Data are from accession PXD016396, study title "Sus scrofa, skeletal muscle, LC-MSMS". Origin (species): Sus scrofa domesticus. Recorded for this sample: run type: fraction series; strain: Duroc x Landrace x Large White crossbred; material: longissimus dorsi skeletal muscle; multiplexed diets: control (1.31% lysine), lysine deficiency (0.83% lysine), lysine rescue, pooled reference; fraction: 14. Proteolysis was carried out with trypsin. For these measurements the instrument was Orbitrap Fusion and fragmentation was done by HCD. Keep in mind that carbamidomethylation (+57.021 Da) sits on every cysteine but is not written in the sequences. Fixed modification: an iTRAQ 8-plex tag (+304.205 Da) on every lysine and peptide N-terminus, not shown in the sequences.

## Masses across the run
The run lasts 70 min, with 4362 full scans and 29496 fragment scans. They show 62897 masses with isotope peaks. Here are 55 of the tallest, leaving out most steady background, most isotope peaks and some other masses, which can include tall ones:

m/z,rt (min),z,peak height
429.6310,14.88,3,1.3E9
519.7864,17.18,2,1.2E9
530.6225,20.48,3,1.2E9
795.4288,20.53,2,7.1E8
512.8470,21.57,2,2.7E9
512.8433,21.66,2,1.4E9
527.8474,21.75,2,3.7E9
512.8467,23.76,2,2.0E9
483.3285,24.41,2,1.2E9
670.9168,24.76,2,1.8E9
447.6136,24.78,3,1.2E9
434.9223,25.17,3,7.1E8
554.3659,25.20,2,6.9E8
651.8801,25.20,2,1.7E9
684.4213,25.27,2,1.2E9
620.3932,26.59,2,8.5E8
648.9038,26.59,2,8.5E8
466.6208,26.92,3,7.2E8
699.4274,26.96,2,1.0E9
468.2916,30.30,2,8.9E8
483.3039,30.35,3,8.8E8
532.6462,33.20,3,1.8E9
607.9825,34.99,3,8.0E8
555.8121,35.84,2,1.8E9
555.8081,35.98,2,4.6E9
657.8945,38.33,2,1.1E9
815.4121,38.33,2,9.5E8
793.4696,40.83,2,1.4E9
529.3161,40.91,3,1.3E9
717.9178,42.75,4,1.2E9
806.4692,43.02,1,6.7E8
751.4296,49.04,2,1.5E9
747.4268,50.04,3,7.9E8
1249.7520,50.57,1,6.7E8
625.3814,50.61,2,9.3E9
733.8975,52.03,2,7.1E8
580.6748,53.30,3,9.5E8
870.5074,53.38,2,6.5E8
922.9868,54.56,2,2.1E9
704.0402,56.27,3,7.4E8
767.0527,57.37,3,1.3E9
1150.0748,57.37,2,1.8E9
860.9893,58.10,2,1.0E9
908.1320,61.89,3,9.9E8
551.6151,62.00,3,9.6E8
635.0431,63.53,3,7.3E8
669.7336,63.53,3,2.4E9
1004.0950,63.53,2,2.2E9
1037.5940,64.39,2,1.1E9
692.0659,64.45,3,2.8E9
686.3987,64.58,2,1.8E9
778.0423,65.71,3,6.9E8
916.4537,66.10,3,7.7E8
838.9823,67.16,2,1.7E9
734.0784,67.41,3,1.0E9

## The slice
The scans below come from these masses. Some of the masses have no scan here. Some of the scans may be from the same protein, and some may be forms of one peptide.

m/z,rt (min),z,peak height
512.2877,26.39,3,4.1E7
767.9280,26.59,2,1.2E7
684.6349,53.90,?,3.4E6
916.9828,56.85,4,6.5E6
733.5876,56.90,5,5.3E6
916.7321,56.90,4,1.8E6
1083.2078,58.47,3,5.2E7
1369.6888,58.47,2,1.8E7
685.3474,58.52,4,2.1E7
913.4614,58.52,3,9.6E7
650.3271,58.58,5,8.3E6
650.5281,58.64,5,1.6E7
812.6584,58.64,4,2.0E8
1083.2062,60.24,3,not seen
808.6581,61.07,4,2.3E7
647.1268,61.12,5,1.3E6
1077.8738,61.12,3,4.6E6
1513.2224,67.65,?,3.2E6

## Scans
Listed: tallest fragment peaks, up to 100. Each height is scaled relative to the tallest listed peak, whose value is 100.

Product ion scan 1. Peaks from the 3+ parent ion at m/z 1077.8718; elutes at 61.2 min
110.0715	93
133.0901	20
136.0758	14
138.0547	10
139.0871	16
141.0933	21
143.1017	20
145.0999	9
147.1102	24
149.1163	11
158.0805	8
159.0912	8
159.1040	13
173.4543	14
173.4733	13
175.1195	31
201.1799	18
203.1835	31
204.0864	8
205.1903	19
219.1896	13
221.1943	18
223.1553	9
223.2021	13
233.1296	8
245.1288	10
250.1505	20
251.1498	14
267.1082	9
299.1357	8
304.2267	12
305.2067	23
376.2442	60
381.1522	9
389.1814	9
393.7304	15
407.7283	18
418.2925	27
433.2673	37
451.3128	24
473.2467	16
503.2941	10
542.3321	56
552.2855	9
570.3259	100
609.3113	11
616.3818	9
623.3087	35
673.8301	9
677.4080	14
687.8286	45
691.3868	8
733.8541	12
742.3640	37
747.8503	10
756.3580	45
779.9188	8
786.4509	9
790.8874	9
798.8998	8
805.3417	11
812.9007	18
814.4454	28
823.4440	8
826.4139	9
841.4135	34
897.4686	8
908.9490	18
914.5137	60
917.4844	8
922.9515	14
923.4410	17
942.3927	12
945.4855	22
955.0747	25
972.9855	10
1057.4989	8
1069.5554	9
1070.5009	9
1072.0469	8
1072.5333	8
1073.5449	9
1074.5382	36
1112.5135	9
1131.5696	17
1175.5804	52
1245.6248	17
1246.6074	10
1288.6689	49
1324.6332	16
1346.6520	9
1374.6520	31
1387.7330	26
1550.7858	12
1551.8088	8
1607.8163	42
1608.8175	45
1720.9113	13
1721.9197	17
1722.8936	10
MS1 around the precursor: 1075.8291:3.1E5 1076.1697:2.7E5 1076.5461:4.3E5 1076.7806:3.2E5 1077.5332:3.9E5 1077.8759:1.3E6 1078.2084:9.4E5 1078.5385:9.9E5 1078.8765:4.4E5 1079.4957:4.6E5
Best hit: AGHPFMWNEHLGYVLTCPSNLGTGLR
Conf.: 99%
Matched peaks: b3+ 570.3259, immonium H 110.0715, y9+ 914.5137, b1+ 376.2442, a3+ 542.3321, y11+ 1175.5804, y12+ 1288.6689, y15+ iso1 1608.8175, b9++ 687.8286, b10++ 756.3580, y15+ 1607.8163, b2+ 433.2673, y10+ 1074.5382, b8++ 623.3087, b12++ 841.4135, b9+ 1374.6520, y1+ 175.1195, b5+ 814.4454, y13+ 1387.7330, b6+ 945.4855, b5++ 407.7283, b11++ 812.9007, y16+ iso1 1721.9197, b8+ 1245.6248, b7+ 1131.5696, b6++ 473.2467, b13++ 922.9515, immonium Y 136.0758, internal HL 251.1498, y16+ 1720.9113, y14+ 1550.7858, y5+ 503.2941, b10-NH3++ 747.8503, internal PF 245.1288, internal EH 267.1082, a5+ 786.4509, internal HL-CO 223.1553, a9+ 1346.6520, internal NEH 381.1522, y6+ 616.3818, y10-NH3+ 1057.4989, immonium W 159.0912, y9-NH3+ 897.4686, internal PSN 299.1357

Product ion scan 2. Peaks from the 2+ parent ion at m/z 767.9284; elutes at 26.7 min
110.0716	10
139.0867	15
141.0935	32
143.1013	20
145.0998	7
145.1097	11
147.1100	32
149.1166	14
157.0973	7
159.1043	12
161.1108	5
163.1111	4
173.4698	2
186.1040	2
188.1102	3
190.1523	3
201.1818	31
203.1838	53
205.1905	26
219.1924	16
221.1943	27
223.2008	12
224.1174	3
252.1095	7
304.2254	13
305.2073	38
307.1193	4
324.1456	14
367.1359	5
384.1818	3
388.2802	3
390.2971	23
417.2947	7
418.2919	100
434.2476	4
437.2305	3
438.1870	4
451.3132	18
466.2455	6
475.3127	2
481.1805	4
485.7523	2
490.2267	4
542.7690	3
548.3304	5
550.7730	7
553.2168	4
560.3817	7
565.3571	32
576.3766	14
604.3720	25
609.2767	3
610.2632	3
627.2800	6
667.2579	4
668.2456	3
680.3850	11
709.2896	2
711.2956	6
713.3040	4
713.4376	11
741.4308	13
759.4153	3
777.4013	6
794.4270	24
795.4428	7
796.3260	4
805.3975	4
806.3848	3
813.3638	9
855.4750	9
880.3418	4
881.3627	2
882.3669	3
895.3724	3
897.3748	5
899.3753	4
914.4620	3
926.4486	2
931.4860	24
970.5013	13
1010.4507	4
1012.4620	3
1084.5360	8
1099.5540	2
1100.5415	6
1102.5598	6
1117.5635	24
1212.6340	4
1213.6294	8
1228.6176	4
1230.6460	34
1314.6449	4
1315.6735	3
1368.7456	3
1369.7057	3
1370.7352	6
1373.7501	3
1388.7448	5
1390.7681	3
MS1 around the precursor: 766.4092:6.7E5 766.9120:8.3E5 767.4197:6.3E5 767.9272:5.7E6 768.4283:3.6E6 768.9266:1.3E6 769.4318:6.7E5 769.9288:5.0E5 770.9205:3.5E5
Best hit: IWHNDNK
Conf.: 99%
Matched peaks: b1+ 418.2919, y2+ 565.3571, b2+ 604.3720, y5+ 931.4860, y4+ 794.4270, y6+ 1117.5635, a1+ 390.2971, y1+ 451.3132, a2+ 576.3766, b3+ 741.4308, b5+ 970.5013, y3+ 680.3850, a3+ 713.4376, immonium H 110.0716, b4+ 855.4750, b6+ 1084.5360, y6-NH3++ 550.7730, y5++ 466.2455, y4-NH3+ 777.4013, y6-NH3+ 1100.5415, y2-NH3+ 548.3304, internal HND 367.1359, internal WHN 438.1870, prec-NH3++ 759.4153, y5-NH3+ 914.4620, b6++ 542.7690, b5++ 485.7523, y6-H2O+ 1099.5540

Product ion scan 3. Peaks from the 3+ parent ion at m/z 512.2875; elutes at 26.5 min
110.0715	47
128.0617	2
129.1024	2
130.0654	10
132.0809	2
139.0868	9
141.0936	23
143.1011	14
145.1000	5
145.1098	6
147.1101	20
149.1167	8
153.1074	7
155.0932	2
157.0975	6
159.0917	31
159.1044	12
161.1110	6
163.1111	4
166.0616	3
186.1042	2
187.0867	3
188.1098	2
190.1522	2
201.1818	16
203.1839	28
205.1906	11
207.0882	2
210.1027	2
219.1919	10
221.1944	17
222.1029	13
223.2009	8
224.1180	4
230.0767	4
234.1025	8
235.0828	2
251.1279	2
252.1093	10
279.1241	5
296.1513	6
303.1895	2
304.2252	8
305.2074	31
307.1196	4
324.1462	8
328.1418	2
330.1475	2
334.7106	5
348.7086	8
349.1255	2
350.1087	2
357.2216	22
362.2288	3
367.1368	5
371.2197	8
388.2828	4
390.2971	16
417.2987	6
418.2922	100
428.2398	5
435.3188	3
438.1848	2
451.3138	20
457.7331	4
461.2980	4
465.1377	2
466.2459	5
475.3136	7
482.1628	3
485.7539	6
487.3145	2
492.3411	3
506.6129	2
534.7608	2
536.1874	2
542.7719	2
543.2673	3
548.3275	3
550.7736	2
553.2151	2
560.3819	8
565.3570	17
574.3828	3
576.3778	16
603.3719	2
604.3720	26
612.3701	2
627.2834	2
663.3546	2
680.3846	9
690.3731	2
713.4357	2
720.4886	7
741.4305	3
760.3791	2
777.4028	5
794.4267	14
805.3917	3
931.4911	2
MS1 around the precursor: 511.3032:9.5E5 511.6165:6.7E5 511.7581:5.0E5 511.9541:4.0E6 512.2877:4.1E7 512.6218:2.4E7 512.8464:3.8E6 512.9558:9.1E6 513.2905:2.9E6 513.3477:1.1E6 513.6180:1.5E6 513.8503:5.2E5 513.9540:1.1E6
The same neutral mass as scan 2, at another charge and at about the same time. The peaks in common include that scan's b5++, b6++, y1+, y2+, y3+, y4+, y5+ and y5++.
Best hit: IWHNDNK
Conf.: 99%
Matched peaks: b1+ 418.2922, immonium H 110.0715, immonium W 159.0917, b2+ 604.3720, y1+ 451.3138, y2+ 565.3570, a2+ 576.3778, a1+ 390.2971, y4+ 794.4267, internal HN 252.1093, y3+ 680.3846, b3++ 371.2197, internal WH 324.1462, b5++ 485.7539, internal WH-CO 296.1513, y5++ 466.2459, internal HND 367.1368, b4++ 428.2398, y4-NH3+ 777.4028, y5-NH3++ 457.7331, internal ND 230.0767, y2-NH3+ 548.3275, b3+ 741.4305, a3+ 713.4357, prec-NH3+++ 506.6129, y5+ 931.4911, y6-NH3++ 550.7736, b6++ 542.7719, y3-NH3+ 663.3546, internal WHN 438.1848, internal WHND 553.2151

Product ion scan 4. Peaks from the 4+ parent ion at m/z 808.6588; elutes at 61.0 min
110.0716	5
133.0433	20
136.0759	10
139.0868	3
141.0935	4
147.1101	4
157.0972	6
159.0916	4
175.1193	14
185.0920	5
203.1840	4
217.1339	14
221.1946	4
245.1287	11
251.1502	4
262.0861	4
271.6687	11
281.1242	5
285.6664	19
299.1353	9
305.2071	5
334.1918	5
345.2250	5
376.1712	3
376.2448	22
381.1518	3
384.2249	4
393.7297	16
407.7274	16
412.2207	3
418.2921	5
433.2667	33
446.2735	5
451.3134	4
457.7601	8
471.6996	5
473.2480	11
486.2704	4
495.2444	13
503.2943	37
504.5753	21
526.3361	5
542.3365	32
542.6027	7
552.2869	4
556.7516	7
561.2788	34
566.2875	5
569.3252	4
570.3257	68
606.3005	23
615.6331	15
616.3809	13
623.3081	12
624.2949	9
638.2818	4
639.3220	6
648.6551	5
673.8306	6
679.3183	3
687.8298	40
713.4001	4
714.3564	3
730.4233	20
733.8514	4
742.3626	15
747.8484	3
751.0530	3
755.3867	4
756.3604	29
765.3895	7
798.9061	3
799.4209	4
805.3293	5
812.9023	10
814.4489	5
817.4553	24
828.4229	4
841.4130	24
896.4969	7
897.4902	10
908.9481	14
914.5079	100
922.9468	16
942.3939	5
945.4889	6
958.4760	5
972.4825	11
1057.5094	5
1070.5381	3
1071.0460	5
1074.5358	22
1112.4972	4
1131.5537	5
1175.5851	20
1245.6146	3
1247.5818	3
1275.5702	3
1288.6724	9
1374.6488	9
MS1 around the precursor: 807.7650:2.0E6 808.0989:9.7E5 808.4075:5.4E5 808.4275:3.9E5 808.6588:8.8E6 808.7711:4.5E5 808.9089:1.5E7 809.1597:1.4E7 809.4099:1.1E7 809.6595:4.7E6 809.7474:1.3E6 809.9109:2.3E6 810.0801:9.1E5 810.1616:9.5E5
Same neutral mass as scan 1, at another charge and at about the same time. Recurring here: scan 1's b13++, y1+, y5+, y6+, y9+, y10+, y11+ and y12+.
Best hit: AGHPFMWNEHLGYVLTCPSNLGTGLR
Conf.: 99%
Matched peaks: y9+ 914.5079, b3+ 570.3257, b9++ 687.8298, y5+ 503.2943, b12+++ 561.2788, b2+ 433.2667, a3+ 542.3365, b10++ 756.3604, b12++ 841.4130, y8+ 817.4553, y10+ 1074.5358, b1+ 376.2448, b10+++ 504.5753, y11+ 1175.5851, y7+ 730.4233, immonium C(cam) 133.0433, b3++ 285.6664, b13++ 922.9468, b5++ 407.7274, b13+++ 615.6331, y1+ 175.1193, internal PF-CO 217.1339, y6+ 616.3809, b8++ 623.3081, b14++ 972.4825, internal PF 245.1287, b6++ 473.2480, y9-NH3+ 897.4902, b11++ 812.9023, immonium Y 136.0759, internal PSN 299.1353, b9+ 1374.6488, y12+ 1288.6724, y9++ 457.7601, y9-H2O+ 896.4969, b6+ 945.4889, internal PS-CO 157.0972, b4++ 334.1918, b14+++ 648.6551, b5+ 814.4489, immonium H 110.0716, y4+ 446.2735, internal PS 185.0920, b16-NH3++ 1071.0460, y3+ 345.2250, internal PSN-H2O 281.1242, b7+ 1131.5537, y10-NH3+ 1057.5094, internal PFMWNE 805.3293, b7++ 566.2875, internal HL 251.1502, immonium W 159.0916, y7-NH3+ 713.4001, internal TC 262.0861, y5-NH3+ 486.2704, internal PSNL 412.2207, b8+ 1245.6146, internal PFM 376.1712, b16-H2O++ 1070.5381, b10-NH3++ 747.8484, internal NEH 381.1518, b9-NH3++ 679.3183

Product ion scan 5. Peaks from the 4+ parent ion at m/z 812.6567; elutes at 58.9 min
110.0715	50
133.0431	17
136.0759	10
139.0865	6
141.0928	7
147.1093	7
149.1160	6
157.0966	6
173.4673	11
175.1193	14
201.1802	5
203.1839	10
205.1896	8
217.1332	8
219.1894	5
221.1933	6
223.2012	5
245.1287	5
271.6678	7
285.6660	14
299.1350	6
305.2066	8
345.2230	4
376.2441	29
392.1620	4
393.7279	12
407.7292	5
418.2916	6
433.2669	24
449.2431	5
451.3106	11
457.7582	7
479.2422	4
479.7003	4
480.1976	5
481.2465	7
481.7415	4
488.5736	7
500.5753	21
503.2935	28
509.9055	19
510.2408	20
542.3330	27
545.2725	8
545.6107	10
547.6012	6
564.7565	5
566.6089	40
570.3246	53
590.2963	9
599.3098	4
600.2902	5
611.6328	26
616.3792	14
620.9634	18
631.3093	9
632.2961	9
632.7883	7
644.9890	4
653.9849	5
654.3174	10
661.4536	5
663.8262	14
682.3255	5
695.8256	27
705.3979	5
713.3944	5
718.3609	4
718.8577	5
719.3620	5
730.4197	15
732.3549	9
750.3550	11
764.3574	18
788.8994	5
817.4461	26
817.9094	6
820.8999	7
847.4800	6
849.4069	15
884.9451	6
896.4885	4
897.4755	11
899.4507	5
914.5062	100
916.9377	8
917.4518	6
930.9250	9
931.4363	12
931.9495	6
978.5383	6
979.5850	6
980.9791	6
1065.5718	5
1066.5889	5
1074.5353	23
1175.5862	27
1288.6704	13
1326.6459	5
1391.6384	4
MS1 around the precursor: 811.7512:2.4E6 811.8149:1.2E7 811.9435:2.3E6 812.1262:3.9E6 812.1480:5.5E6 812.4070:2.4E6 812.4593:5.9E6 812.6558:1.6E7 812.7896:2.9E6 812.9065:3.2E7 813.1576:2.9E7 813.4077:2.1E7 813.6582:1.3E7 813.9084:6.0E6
Relative to scan 4, the neutral mass is about 15.99 Da heavier. Recurring here: scan 4's y6+, y7+, y8+, y9+, y9++, y10+, y11+ and y12+. Shifted by that mass, divided by the ion's charge: scan 4's b6++ to 481.2465, b8++ to 631.3093, b9++ to 695.8256, b10++ to 764.3574, b10+++ to 509.9055.
Best hit: AGHPFM(ox)WNEHLGYVLTCPSNLGTGLR
Conf.: 99%
Matched peaks: y9+ 914.5062, b3+ 570.3246, immonium H 110.0715, b12+++ 566.6089, b1+ 376.2441, y5+ 503.2935, b9++ 695.8256, a3+ 542.3330, y11+ 1175.5862, y8+ 817.4461, b2+ 433.2669, y10+ 1074.5353, b10+++ iso1 510.2408, b10+++ 509.9055, b13+++ 620.9634, b10++ 764.3574, immonium C(cam) 133.0431, y7+ 730.4197, b12++ 849.4069, b3++ 285.6660, y1+ 175.1193, y6+ 616.3792, y12+ 1288.6704, y9-NH3+ 897.4755, immonium Y 136.0759, b14+++ iso1 654.3174, b13++ 930.9250, b8++ 631.3093, internal PF-CO 217.1332, b6++ 481.2465, y9++ 457.7582, b11++ 820.8999, internal PSN 299.1350, b11+++ 547.6012, b5++ 407.7292, b14+++ 653.9849, internal PF 245.1287, b9-CH4SO+ 1326.6459, y7-NH3+ 713.3944, y9-NH3++ 449.2431, y9-H2O+ 896.4885, internal PFM(ox) 392.1620, y3+ 345.2230

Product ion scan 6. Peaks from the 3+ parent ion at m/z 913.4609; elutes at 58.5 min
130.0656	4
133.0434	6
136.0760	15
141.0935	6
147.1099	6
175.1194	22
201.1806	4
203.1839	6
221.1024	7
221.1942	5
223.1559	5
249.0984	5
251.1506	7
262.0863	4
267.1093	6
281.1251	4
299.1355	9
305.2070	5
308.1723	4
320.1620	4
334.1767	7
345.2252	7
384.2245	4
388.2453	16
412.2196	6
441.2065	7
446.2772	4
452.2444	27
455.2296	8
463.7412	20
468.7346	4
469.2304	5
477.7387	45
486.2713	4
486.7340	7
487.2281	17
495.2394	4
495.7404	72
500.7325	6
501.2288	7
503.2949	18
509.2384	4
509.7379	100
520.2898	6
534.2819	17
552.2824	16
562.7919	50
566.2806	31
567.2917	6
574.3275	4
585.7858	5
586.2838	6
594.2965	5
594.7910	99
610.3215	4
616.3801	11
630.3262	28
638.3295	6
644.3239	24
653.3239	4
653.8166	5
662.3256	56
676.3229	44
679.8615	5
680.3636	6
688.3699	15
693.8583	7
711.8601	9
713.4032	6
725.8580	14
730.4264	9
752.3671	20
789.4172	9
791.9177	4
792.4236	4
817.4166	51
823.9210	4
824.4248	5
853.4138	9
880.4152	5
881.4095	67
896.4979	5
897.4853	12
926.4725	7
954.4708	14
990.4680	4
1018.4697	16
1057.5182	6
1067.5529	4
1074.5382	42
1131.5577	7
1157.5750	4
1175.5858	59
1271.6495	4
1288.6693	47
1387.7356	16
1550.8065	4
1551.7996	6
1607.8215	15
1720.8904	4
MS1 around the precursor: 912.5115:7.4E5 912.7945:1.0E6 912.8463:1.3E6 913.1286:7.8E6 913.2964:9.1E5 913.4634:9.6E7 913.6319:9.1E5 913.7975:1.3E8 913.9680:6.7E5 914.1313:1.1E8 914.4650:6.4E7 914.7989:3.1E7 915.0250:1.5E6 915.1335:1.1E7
Compared with scan 5, this peptide measures about 509.24 Da lighter. Shared peaks include scan 5's y1+, y3+, y5+, y6+, y7+, y10+, y11+ and y12+. Shifted by that mass, divided by the ion's charge: scan 5's b10++ to 509.7379 (b5++ here), b11++ to 566.2806 (b6++ here), b12++ to 594.7910 (b7++ here), b13++ to 676.3229 (b8++ here).
Best hit: M(ox)WNEHLGYVLTCPSNLGTGLR
Conf.: 99%
Matched peaks: b5++ 509.7379, b7++ 594.7910, b4+ 881.4095, y11+ 1175.5858, b4-CH4SO+ 817.4166, y12+ 1288.6693, b8++ 676.3229, y10+ 1074.5382, b6++ 566.2806, b1+ 452.2444, y1+ 175.1194, b3+ 752.3671, y5+ 503.2949, y13+ 1387.7356, b5+ 1018.4697, y15+ 1607.8215, b3-CH4SO+ 688.3699, immonium Y 136.0760, b5-CH4SO+ 954.4708, b9++ 725.8580, y9-NH3+ 897.4853, y6+ 616.3801, y7+ 730.4264, internal PSN 299.1355, a4+ 853.4138, internal HL 251.1506, internal LGY 334.1767, b6+ 1131.5577, b5-NH3++ 501.2288, y3+ 345.2252, y10-NH3+ 1057.5182, internal EH 267.1093, internal PSNL 412.2196, b2+ 638.3295, b5-H2O++ 500.7325, y14+ iso1 1551.7996, b7-NH3++ 586.2838, immonium C(cam) 133.0434, y7-NH3+ 713.4032, y9-H2O+ 896.4979, b11-NH3++ 824.4248, internal HL-CO 223.1559, b7-H2O++ 585.7858, internal EH-H2O 249.0984, internal PSN-H2O 281.1251, y11-H2O+ 1157.5750, y4+ 446.2772, b2-CH4SO+ 574.3275, y14+ 1550.8065, y16+ 1720.8904, b11-H2O++ 823.9210, internal GYV 320.1620, internal TC 262.0863, y5-NH3+ 486.2713, b6-CH4SO+ 1067.5529, internal HLG 308.1723, y12-NH3+ 1271.6495

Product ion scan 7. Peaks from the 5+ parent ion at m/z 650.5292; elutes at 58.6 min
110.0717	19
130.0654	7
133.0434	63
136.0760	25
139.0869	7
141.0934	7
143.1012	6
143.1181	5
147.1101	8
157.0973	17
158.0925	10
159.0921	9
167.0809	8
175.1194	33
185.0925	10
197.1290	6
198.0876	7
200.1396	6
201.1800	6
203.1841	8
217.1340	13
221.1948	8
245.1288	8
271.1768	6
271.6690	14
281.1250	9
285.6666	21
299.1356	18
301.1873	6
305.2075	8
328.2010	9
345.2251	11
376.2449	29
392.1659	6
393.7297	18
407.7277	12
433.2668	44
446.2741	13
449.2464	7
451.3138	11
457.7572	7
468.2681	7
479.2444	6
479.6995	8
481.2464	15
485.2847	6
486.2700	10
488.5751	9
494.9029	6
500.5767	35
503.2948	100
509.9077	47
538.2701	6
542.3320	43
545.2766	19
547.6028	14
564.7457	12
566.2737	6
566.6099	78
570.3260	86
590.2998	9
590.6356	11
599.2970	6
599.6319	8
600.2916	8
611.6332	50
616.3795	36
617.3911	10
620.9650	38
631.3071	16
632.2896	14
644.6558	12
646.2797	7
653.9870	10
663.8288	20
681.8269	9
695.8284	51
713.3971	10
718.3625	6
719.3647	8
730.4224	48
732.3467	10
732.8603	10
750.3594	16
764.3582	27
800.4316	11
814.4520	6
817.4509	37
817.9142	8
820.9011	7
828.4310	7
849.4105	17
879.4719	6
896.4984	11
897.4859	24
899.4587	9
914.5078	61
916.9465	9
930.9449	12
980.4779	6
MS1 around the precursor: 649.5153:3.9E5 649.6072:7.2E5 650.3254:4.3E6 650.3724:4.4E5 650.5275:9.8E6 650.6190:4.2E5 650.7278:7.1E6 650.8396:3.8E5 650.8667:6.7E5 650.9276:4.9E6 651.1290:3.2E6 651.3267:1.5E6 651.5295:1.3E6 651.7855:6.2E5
Best hit: AGHPFM(ox)WNEHLGYVLTCPSNLGTGLR isolated at M+1
Conf.: 98%
Matched peaks: y5+ 503.2948, b3+ 570.3260, b12+++ 566.6099, immonium C(cam) 133.0434, y9+ 914.5078, b9++ 695.8284, y7+ 730.4224, b10+++ 509.9077, b2+ 433.2668, a3+ 542.3320, b13+++ 620.9650, y8+ 817.4509, y6+ 616.3795, y1+ 175.1194, b1+ 376.2449, b10++ 764.3582, immonium Y 136.0760, y9-NH3+ 897.4859, b3++ 285.6666, immonium H 110.0717, internal PSN 299.1356, b12++ 849.4105, internal PS-CO 157.0973, b8++ 631.3071, b6++ 481.2464, b11+++ 547.6028, y4+ 446.2741, internal PF-CO 217.1340, b13++ 930.9449, b5++ 407.7277, y8-NH3+ 800.4316, y9-H2O+ 896.4984, y3+ 345.2251, y7-NH3+ 713.3971, y1-NH3+ 158.0925, b14+++ 653.9870, internal PS 185.0925, y5-NH3+ 486.2700, immonium W 159.0921, y3-NH3+ 328.2010, internal PSN-H2O 281.1250, internal PF 245.1288, internal PS-H2O 167.0809, y9++ 457.7572, b11++ 820.9011, y9-NH3++ 449.2464, y5-H2O+ 485.2847, internal PFM(ox) 392.1659, b14++ 980.4779, y2-NH3+ 271.1768, b5+ 814.4520

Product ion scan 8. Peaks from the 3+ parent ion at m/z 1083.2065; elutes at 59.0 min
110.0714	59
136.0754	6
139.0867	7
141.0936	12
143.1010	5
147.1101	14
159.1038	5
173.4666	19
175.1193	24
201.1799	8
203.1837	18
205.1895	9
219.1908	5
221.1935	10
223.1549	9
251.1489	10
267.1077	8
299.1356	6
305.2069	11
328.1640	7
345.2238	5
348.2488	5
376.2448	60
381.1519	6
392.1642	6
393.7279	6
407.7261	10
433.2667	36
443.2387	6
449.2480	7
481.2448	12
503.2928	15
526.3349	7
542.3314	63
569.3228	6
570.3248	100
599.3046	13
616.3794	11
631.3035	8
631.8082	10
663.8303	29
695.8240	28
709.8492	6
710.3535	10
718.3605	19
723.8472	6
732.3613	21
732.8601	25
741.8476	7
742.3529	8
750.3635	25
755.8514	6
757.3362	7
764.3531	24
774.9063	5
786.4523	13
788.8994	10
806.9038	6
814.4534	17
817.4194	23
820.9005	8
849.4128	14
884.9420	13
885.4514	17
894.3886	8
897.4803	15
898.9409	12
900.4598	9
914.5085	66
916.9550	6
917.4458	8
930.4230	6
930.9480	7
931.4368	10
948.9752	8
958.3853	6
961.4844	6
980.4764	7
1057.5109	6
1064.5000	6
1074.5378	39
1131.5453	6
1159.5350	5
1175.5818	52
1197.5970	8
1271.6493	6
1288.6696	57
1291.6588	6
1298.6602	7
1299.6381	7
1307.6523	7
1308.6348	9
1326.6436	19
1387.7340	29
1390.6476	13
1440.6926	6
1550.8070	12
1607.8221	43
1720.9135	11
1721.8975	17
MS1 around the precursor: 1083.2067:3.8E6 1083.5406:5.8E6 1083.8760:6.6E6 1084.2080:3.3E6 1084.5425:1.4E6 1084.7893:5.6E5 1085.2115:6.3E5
The same neutral mass as scan 5, at another charge and at about the same time. Shared peaks include scan 5's y1+, y3+, y5+, y6+, y9+, y10+, y11+ and y12+.
Best hit: AGHPFM(ox)WNEHLGYVLTCPSNLGTGLR
Conf.: 99%
Matched peaks: b3+ 570.3248, y9+ 914.5085, a3+ 542.3314, b1+ 376.2448, immonium H 110.0714, y12+ 1288.6696, y11+ 1175.5818, y15+ 1607.8221, y10+ 1074.5378, b2+ 433.2667, y13+ 1387.7340, b9++ 695.8240, y1+ 175.1193, b10++ 764.3531, b9-CH4SO+ 1326.6436, b5+ 814.4534, y9-NH3+ 897.4803, y5+ 503.2928, b12++ 849.4128, a5+ 786.4523, b9+ 1390.6476, b6++ 481.2448, y14+ 1550.8070, y16+ 1720.9135, y6+ 616.3794, internal HL 251.1489, b8++ iso1 631.8082, b5++ 407.7261, internal HL-CO 223.1549, internal EH 267.1077, b11++ 820.9005, b8++ 631.3035, y9-NH3++ 449.2480, b14++ 980.4764, b13++ 930.9480, internal PSN 299.1356, internal PFM(ox) 392.1642, y10-NH3+ 1057.5109, internal NEH 381.1519, immonium Y 136.0754, b6+ 961.4844, y12-NH3+ 1271.6493, b10-NH3++ 755.8514, a1+ 348.2488, y3+ 345.2238

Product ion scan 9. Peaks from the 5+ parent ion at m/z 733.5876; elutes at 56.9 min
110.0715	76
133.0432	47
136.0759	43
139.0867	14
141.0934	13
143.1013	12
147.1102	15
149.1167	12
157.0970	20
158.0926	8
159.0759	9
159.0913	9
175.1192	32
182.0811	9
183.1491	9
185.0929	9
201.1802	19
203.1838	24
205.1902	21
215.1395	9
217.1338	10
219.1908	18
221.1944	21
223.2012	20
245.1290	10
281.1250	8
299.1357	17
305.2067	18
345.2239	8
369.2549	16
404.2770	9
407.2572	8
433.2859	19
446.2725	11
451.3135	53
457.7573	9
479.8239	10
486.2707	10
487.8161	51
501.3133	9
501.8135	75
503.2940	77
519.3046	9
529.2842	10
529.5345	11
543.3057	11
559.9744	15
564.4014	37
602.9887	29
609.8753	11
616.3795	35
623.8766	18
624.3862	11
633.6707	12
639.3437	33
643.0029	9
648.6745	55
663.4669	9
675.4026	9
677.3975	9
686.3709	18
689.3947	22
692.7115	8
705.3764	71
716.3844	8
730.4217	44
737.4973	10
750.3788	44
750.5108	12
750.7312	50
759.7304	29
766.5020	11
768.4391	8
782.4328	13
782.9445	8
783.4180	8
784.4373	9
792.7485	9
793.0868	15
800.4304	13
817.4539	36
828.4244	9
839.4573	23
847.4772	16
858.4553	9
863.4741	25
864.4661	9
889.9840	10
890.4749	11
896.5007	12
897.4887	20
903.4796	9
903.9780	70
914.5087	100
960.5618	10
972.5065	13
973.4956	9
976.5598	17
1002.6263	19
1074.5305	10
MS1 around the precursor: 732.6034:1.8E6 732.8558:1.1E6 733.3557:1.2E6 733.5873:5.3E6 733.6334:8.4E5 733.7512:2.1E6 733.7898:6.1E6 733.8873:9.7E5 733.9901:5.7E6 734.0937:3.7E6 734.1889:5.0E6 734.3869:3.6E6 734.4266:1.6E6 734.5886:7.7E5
Against scan 4, the neutral mass is about 432.30 Da heavier. The peaks in common include that scan's y4+, y5+, y6+, y7+, y8+, y9+, y9++ and y10+. Shifted by that mass, divided by the ion's charge: scan 4's b3+ to 1002.6263 (b4+ here), b3++ to 501.8135 (b4++ here), b5++ to 623.8766 (b6++ here), b6++ to 689.3947 (b7++ here), b7++ to 782.4328 (b8++ here).
Best hit: KAGHPFMWNEHLGYVLTCPSNLGTGLR
Conf.: 99%
Matched peaks: y9+ 914.5087, y5+ 503.2940, immonium H 110.0715, b4++ 501.8135, b13+++ 705.3764, b10++ 903.9780, b11+++ 648.6745, immonium C(cam) 133.0432, y7+ 730.4217, immonium Y 136.0759, y8+ 817.4539, y6+ 616.3795, y1+ 175.1192, b10+++ 602.9887, b14+++ 759.7304, b9++ 839.4573, b7++ 689.3947, internal PS-CO 157.0970, y9-NH3+ 897.4887, b3++ 433.2859, b4+ 1002.6263, b6++ 623.8766, b12+++ 686.3709, internal PSN 299.1357, b1++ 369.2549, b15+++ iso1 793.0868, b9+++ 559.9744, y8-NH3+ 800.4304, b11++ 972.5065, b8++ 782.4328, y9-H2O+ 896.5007, y4+ 446.2725, internal PF 245.1290, y10+ 1074.5305, internal PF-CO 217.1338, y5-NH3+ 486.2707, internal PS 185.0929, b15+++ 792.7485, y9++ 457.7573, immonium W 159.0913, internal GT 159.0759, internal LT 215.1395, y1-NH3+ 158.0926, internal PSN-H2O 281.1250, y3+ 345.2239

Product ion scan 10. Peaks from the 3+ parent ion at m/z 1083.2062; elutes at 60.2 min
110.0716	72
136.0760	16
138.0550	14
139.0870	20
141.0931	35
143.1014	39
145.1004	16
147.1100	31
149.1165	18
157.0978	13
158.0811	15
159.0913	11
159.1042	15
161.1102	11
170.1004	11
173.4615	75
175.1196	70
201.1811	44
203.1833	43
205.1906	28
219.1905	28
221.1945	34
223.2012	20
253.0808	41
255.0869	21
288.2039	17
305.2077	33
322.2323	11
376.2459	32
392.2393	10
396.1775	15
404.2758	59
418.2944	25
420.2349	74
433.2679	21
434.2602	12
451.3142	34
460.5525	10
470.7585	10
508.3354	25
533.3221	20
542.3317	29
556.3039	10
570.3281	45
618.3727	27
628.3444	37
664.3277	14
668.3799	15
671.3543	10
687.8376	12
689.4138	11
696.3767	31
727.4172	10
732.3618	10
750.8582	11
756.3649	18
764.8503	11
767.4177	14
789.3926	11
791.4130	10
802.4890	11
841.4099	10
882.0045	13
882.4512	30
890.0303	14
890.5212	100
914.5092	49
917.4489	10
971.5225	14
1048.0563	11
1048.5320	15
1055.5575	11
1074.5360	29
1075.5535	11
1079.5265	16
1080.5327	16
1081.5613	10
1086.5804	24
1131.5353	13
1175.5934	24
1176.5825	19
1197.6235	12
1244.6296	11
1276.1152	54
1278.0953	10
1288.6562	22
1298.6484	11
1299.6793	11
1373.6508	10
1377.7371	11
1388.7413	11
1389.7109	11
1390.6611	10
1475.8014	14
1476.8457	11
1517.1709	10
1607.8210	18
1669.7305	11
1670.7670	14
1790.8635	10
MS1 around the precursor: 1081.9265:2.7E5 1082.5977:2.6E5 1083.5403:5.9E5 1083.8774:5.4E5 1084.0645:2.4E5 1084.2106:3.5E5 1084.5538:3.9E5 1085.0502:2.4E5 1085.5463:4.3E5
The same precursor as scan 8. Shared peaks include that scan's b3+, b9+, y1+, y9+, y10+, y11+, y12+ and y15+.
Best hit: AGHPFM(ox)WNEHLGYVLTCPSNLGTGLR
Conf.: 90%
Matched peaks: immonium H 110.0716, y1+ 175.1196, y9+ 914.5092, b3+ 570.3281, b1+ 376.2459, a3+ 542.3317, y10+ 1074.5360, y11+ 1175.5934, y12+ 1288.6562, b2+ 433.2679, y15+ 1607.8210, y2+ 288.2039, immonium Y 136.0760, immonium W 159.0913, b9-NH3+ 1373.6508, b9+ 1390.6611

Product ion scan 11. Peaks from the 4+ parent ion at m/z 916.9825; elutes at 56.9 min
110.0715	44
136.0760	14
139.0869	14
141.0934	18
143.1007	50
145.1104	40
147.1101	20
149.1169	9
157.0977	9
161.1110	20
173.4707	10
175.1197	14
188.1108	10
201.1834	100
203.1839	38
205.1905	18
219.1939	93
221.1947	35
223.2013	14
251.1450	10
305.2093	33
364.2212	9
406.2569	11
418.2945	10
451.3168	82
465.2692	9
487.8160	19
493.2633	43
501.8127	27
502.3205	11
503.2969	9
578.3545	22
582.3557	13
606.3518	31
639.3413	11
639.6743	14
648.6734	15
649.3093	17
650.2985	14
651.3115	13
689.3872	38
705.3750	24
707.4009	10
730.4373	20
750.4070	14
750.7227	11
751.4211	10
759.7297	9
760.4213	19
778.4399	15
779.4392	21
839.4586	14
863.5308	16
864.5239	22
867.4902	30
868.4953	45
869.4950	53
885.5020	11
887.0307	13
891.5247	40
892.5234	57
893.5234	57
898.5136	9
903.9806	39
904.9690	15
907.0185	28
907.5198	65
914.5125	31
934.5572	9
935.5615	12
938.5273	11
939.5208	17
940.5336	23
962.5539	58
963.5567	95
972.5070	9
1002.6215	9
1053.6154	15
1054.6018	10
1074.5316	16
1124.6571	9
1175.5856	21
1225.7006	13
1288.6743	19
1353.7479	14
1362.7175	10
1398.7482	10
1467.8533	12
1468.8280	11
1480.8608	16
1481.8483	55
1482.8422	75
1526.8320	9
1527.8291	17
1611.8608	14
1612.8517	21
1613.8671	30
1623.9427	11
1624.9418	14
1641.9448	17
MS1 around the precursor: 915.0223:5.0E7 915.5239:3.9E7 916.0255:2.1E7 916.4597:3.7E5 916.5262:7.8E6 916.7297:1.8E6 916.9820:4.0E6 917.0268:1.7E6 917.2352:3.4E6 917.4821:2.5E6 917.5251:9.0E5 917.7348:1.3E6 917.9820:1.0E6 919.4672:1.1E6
Best hit: KAGHPFMWNEHLGYVLTCPSNLGTGLR isolated at M+1
Conf.: 90%
Matched peaks: immonium H 110.0715, b10++ 903.9806, b7++ 689.3872, whole tag 305.2093, y9+ 914.5125, b4++ 501.8127, b13+++ 705.3750, y11+ 1175.5856, y12+ 1288.6743, y10+ 1074.5316, b11+++ 648.6734, y1+ 175.1197, immonium Y 136.0760, b9++ 839.4586, b4+ 1002.6215, y5+ 503.2969, b14+++ 759.7297, b11++ 972.5070

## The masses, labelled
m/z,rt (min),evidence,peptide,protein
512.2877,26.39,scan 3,IWHNDNK,CKM (or a close relative)
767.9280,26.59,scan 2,IWHNDNK,CKM (or a close relative)
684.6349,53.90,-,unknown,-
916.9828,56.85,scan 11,KAGHPFMWNEHLGYVLTCPSNLGTGLR isolated at M+1,CKM
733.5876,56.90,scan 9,KAGHPFMWNEHLGYVLTCPSNLGTGLR,CKM
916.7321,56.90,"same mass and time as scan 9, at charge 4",KAGHPFMWNEHLGYVLTCPSNLGTGLR,CKM
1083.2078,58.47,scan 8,AGHPFM(ox)WNEHLGYVLTCPSNLGTGLR,CKM
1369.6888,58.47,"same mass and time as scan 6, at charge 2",M(ox)WNEHLGYVLTCPSNLGTGLR,CKM
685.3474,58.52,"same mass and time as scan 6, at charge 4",M(ox)WNEHLGYVLTCPSNLGTGLR,CKM
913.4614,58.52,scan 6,M(ox)WNEHLGYVLTCPSNLGTGLR,CKM
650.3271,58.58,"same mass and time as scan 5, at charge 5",AGHPFM(ox)WNEHLGYVLTCPSNLGTGLR,CKM
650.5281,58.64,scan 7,AGHPFM(ox)WNEHLGYVLTCPSNLGTGLR isolated at M+1,CKM
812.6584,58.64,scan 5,AGHPFM(ox)WNEHLGYVLTCPSNLGTGLR,CKM
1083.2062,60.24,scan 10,AGHPFM(ox)WNEHLGYVLTCPSNLGTGLR,CKM
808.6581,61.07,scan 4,AGHPFMWNEHLGYVLTCPSNLGTGLR,CKM
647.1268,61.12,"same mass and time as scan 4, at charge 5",AGHPFMWNEHLGYVLTCPSNLGTGLR,CKM
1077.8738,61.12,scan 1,AGHPFMWNEHLGYVLTCPSNLGTGLR,CKM
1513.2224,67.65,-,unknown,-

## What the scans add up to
- Scans 1, 2, 3, 4, 5, 6, 7, 8, 9, 10 and 11: 4 peptides of Creatine kinase M-type (CKM, Q5XLD3). These scans cover residues 217-223 and 266-292 of its 381 residues. 1 of the peptides could also come from a close relative.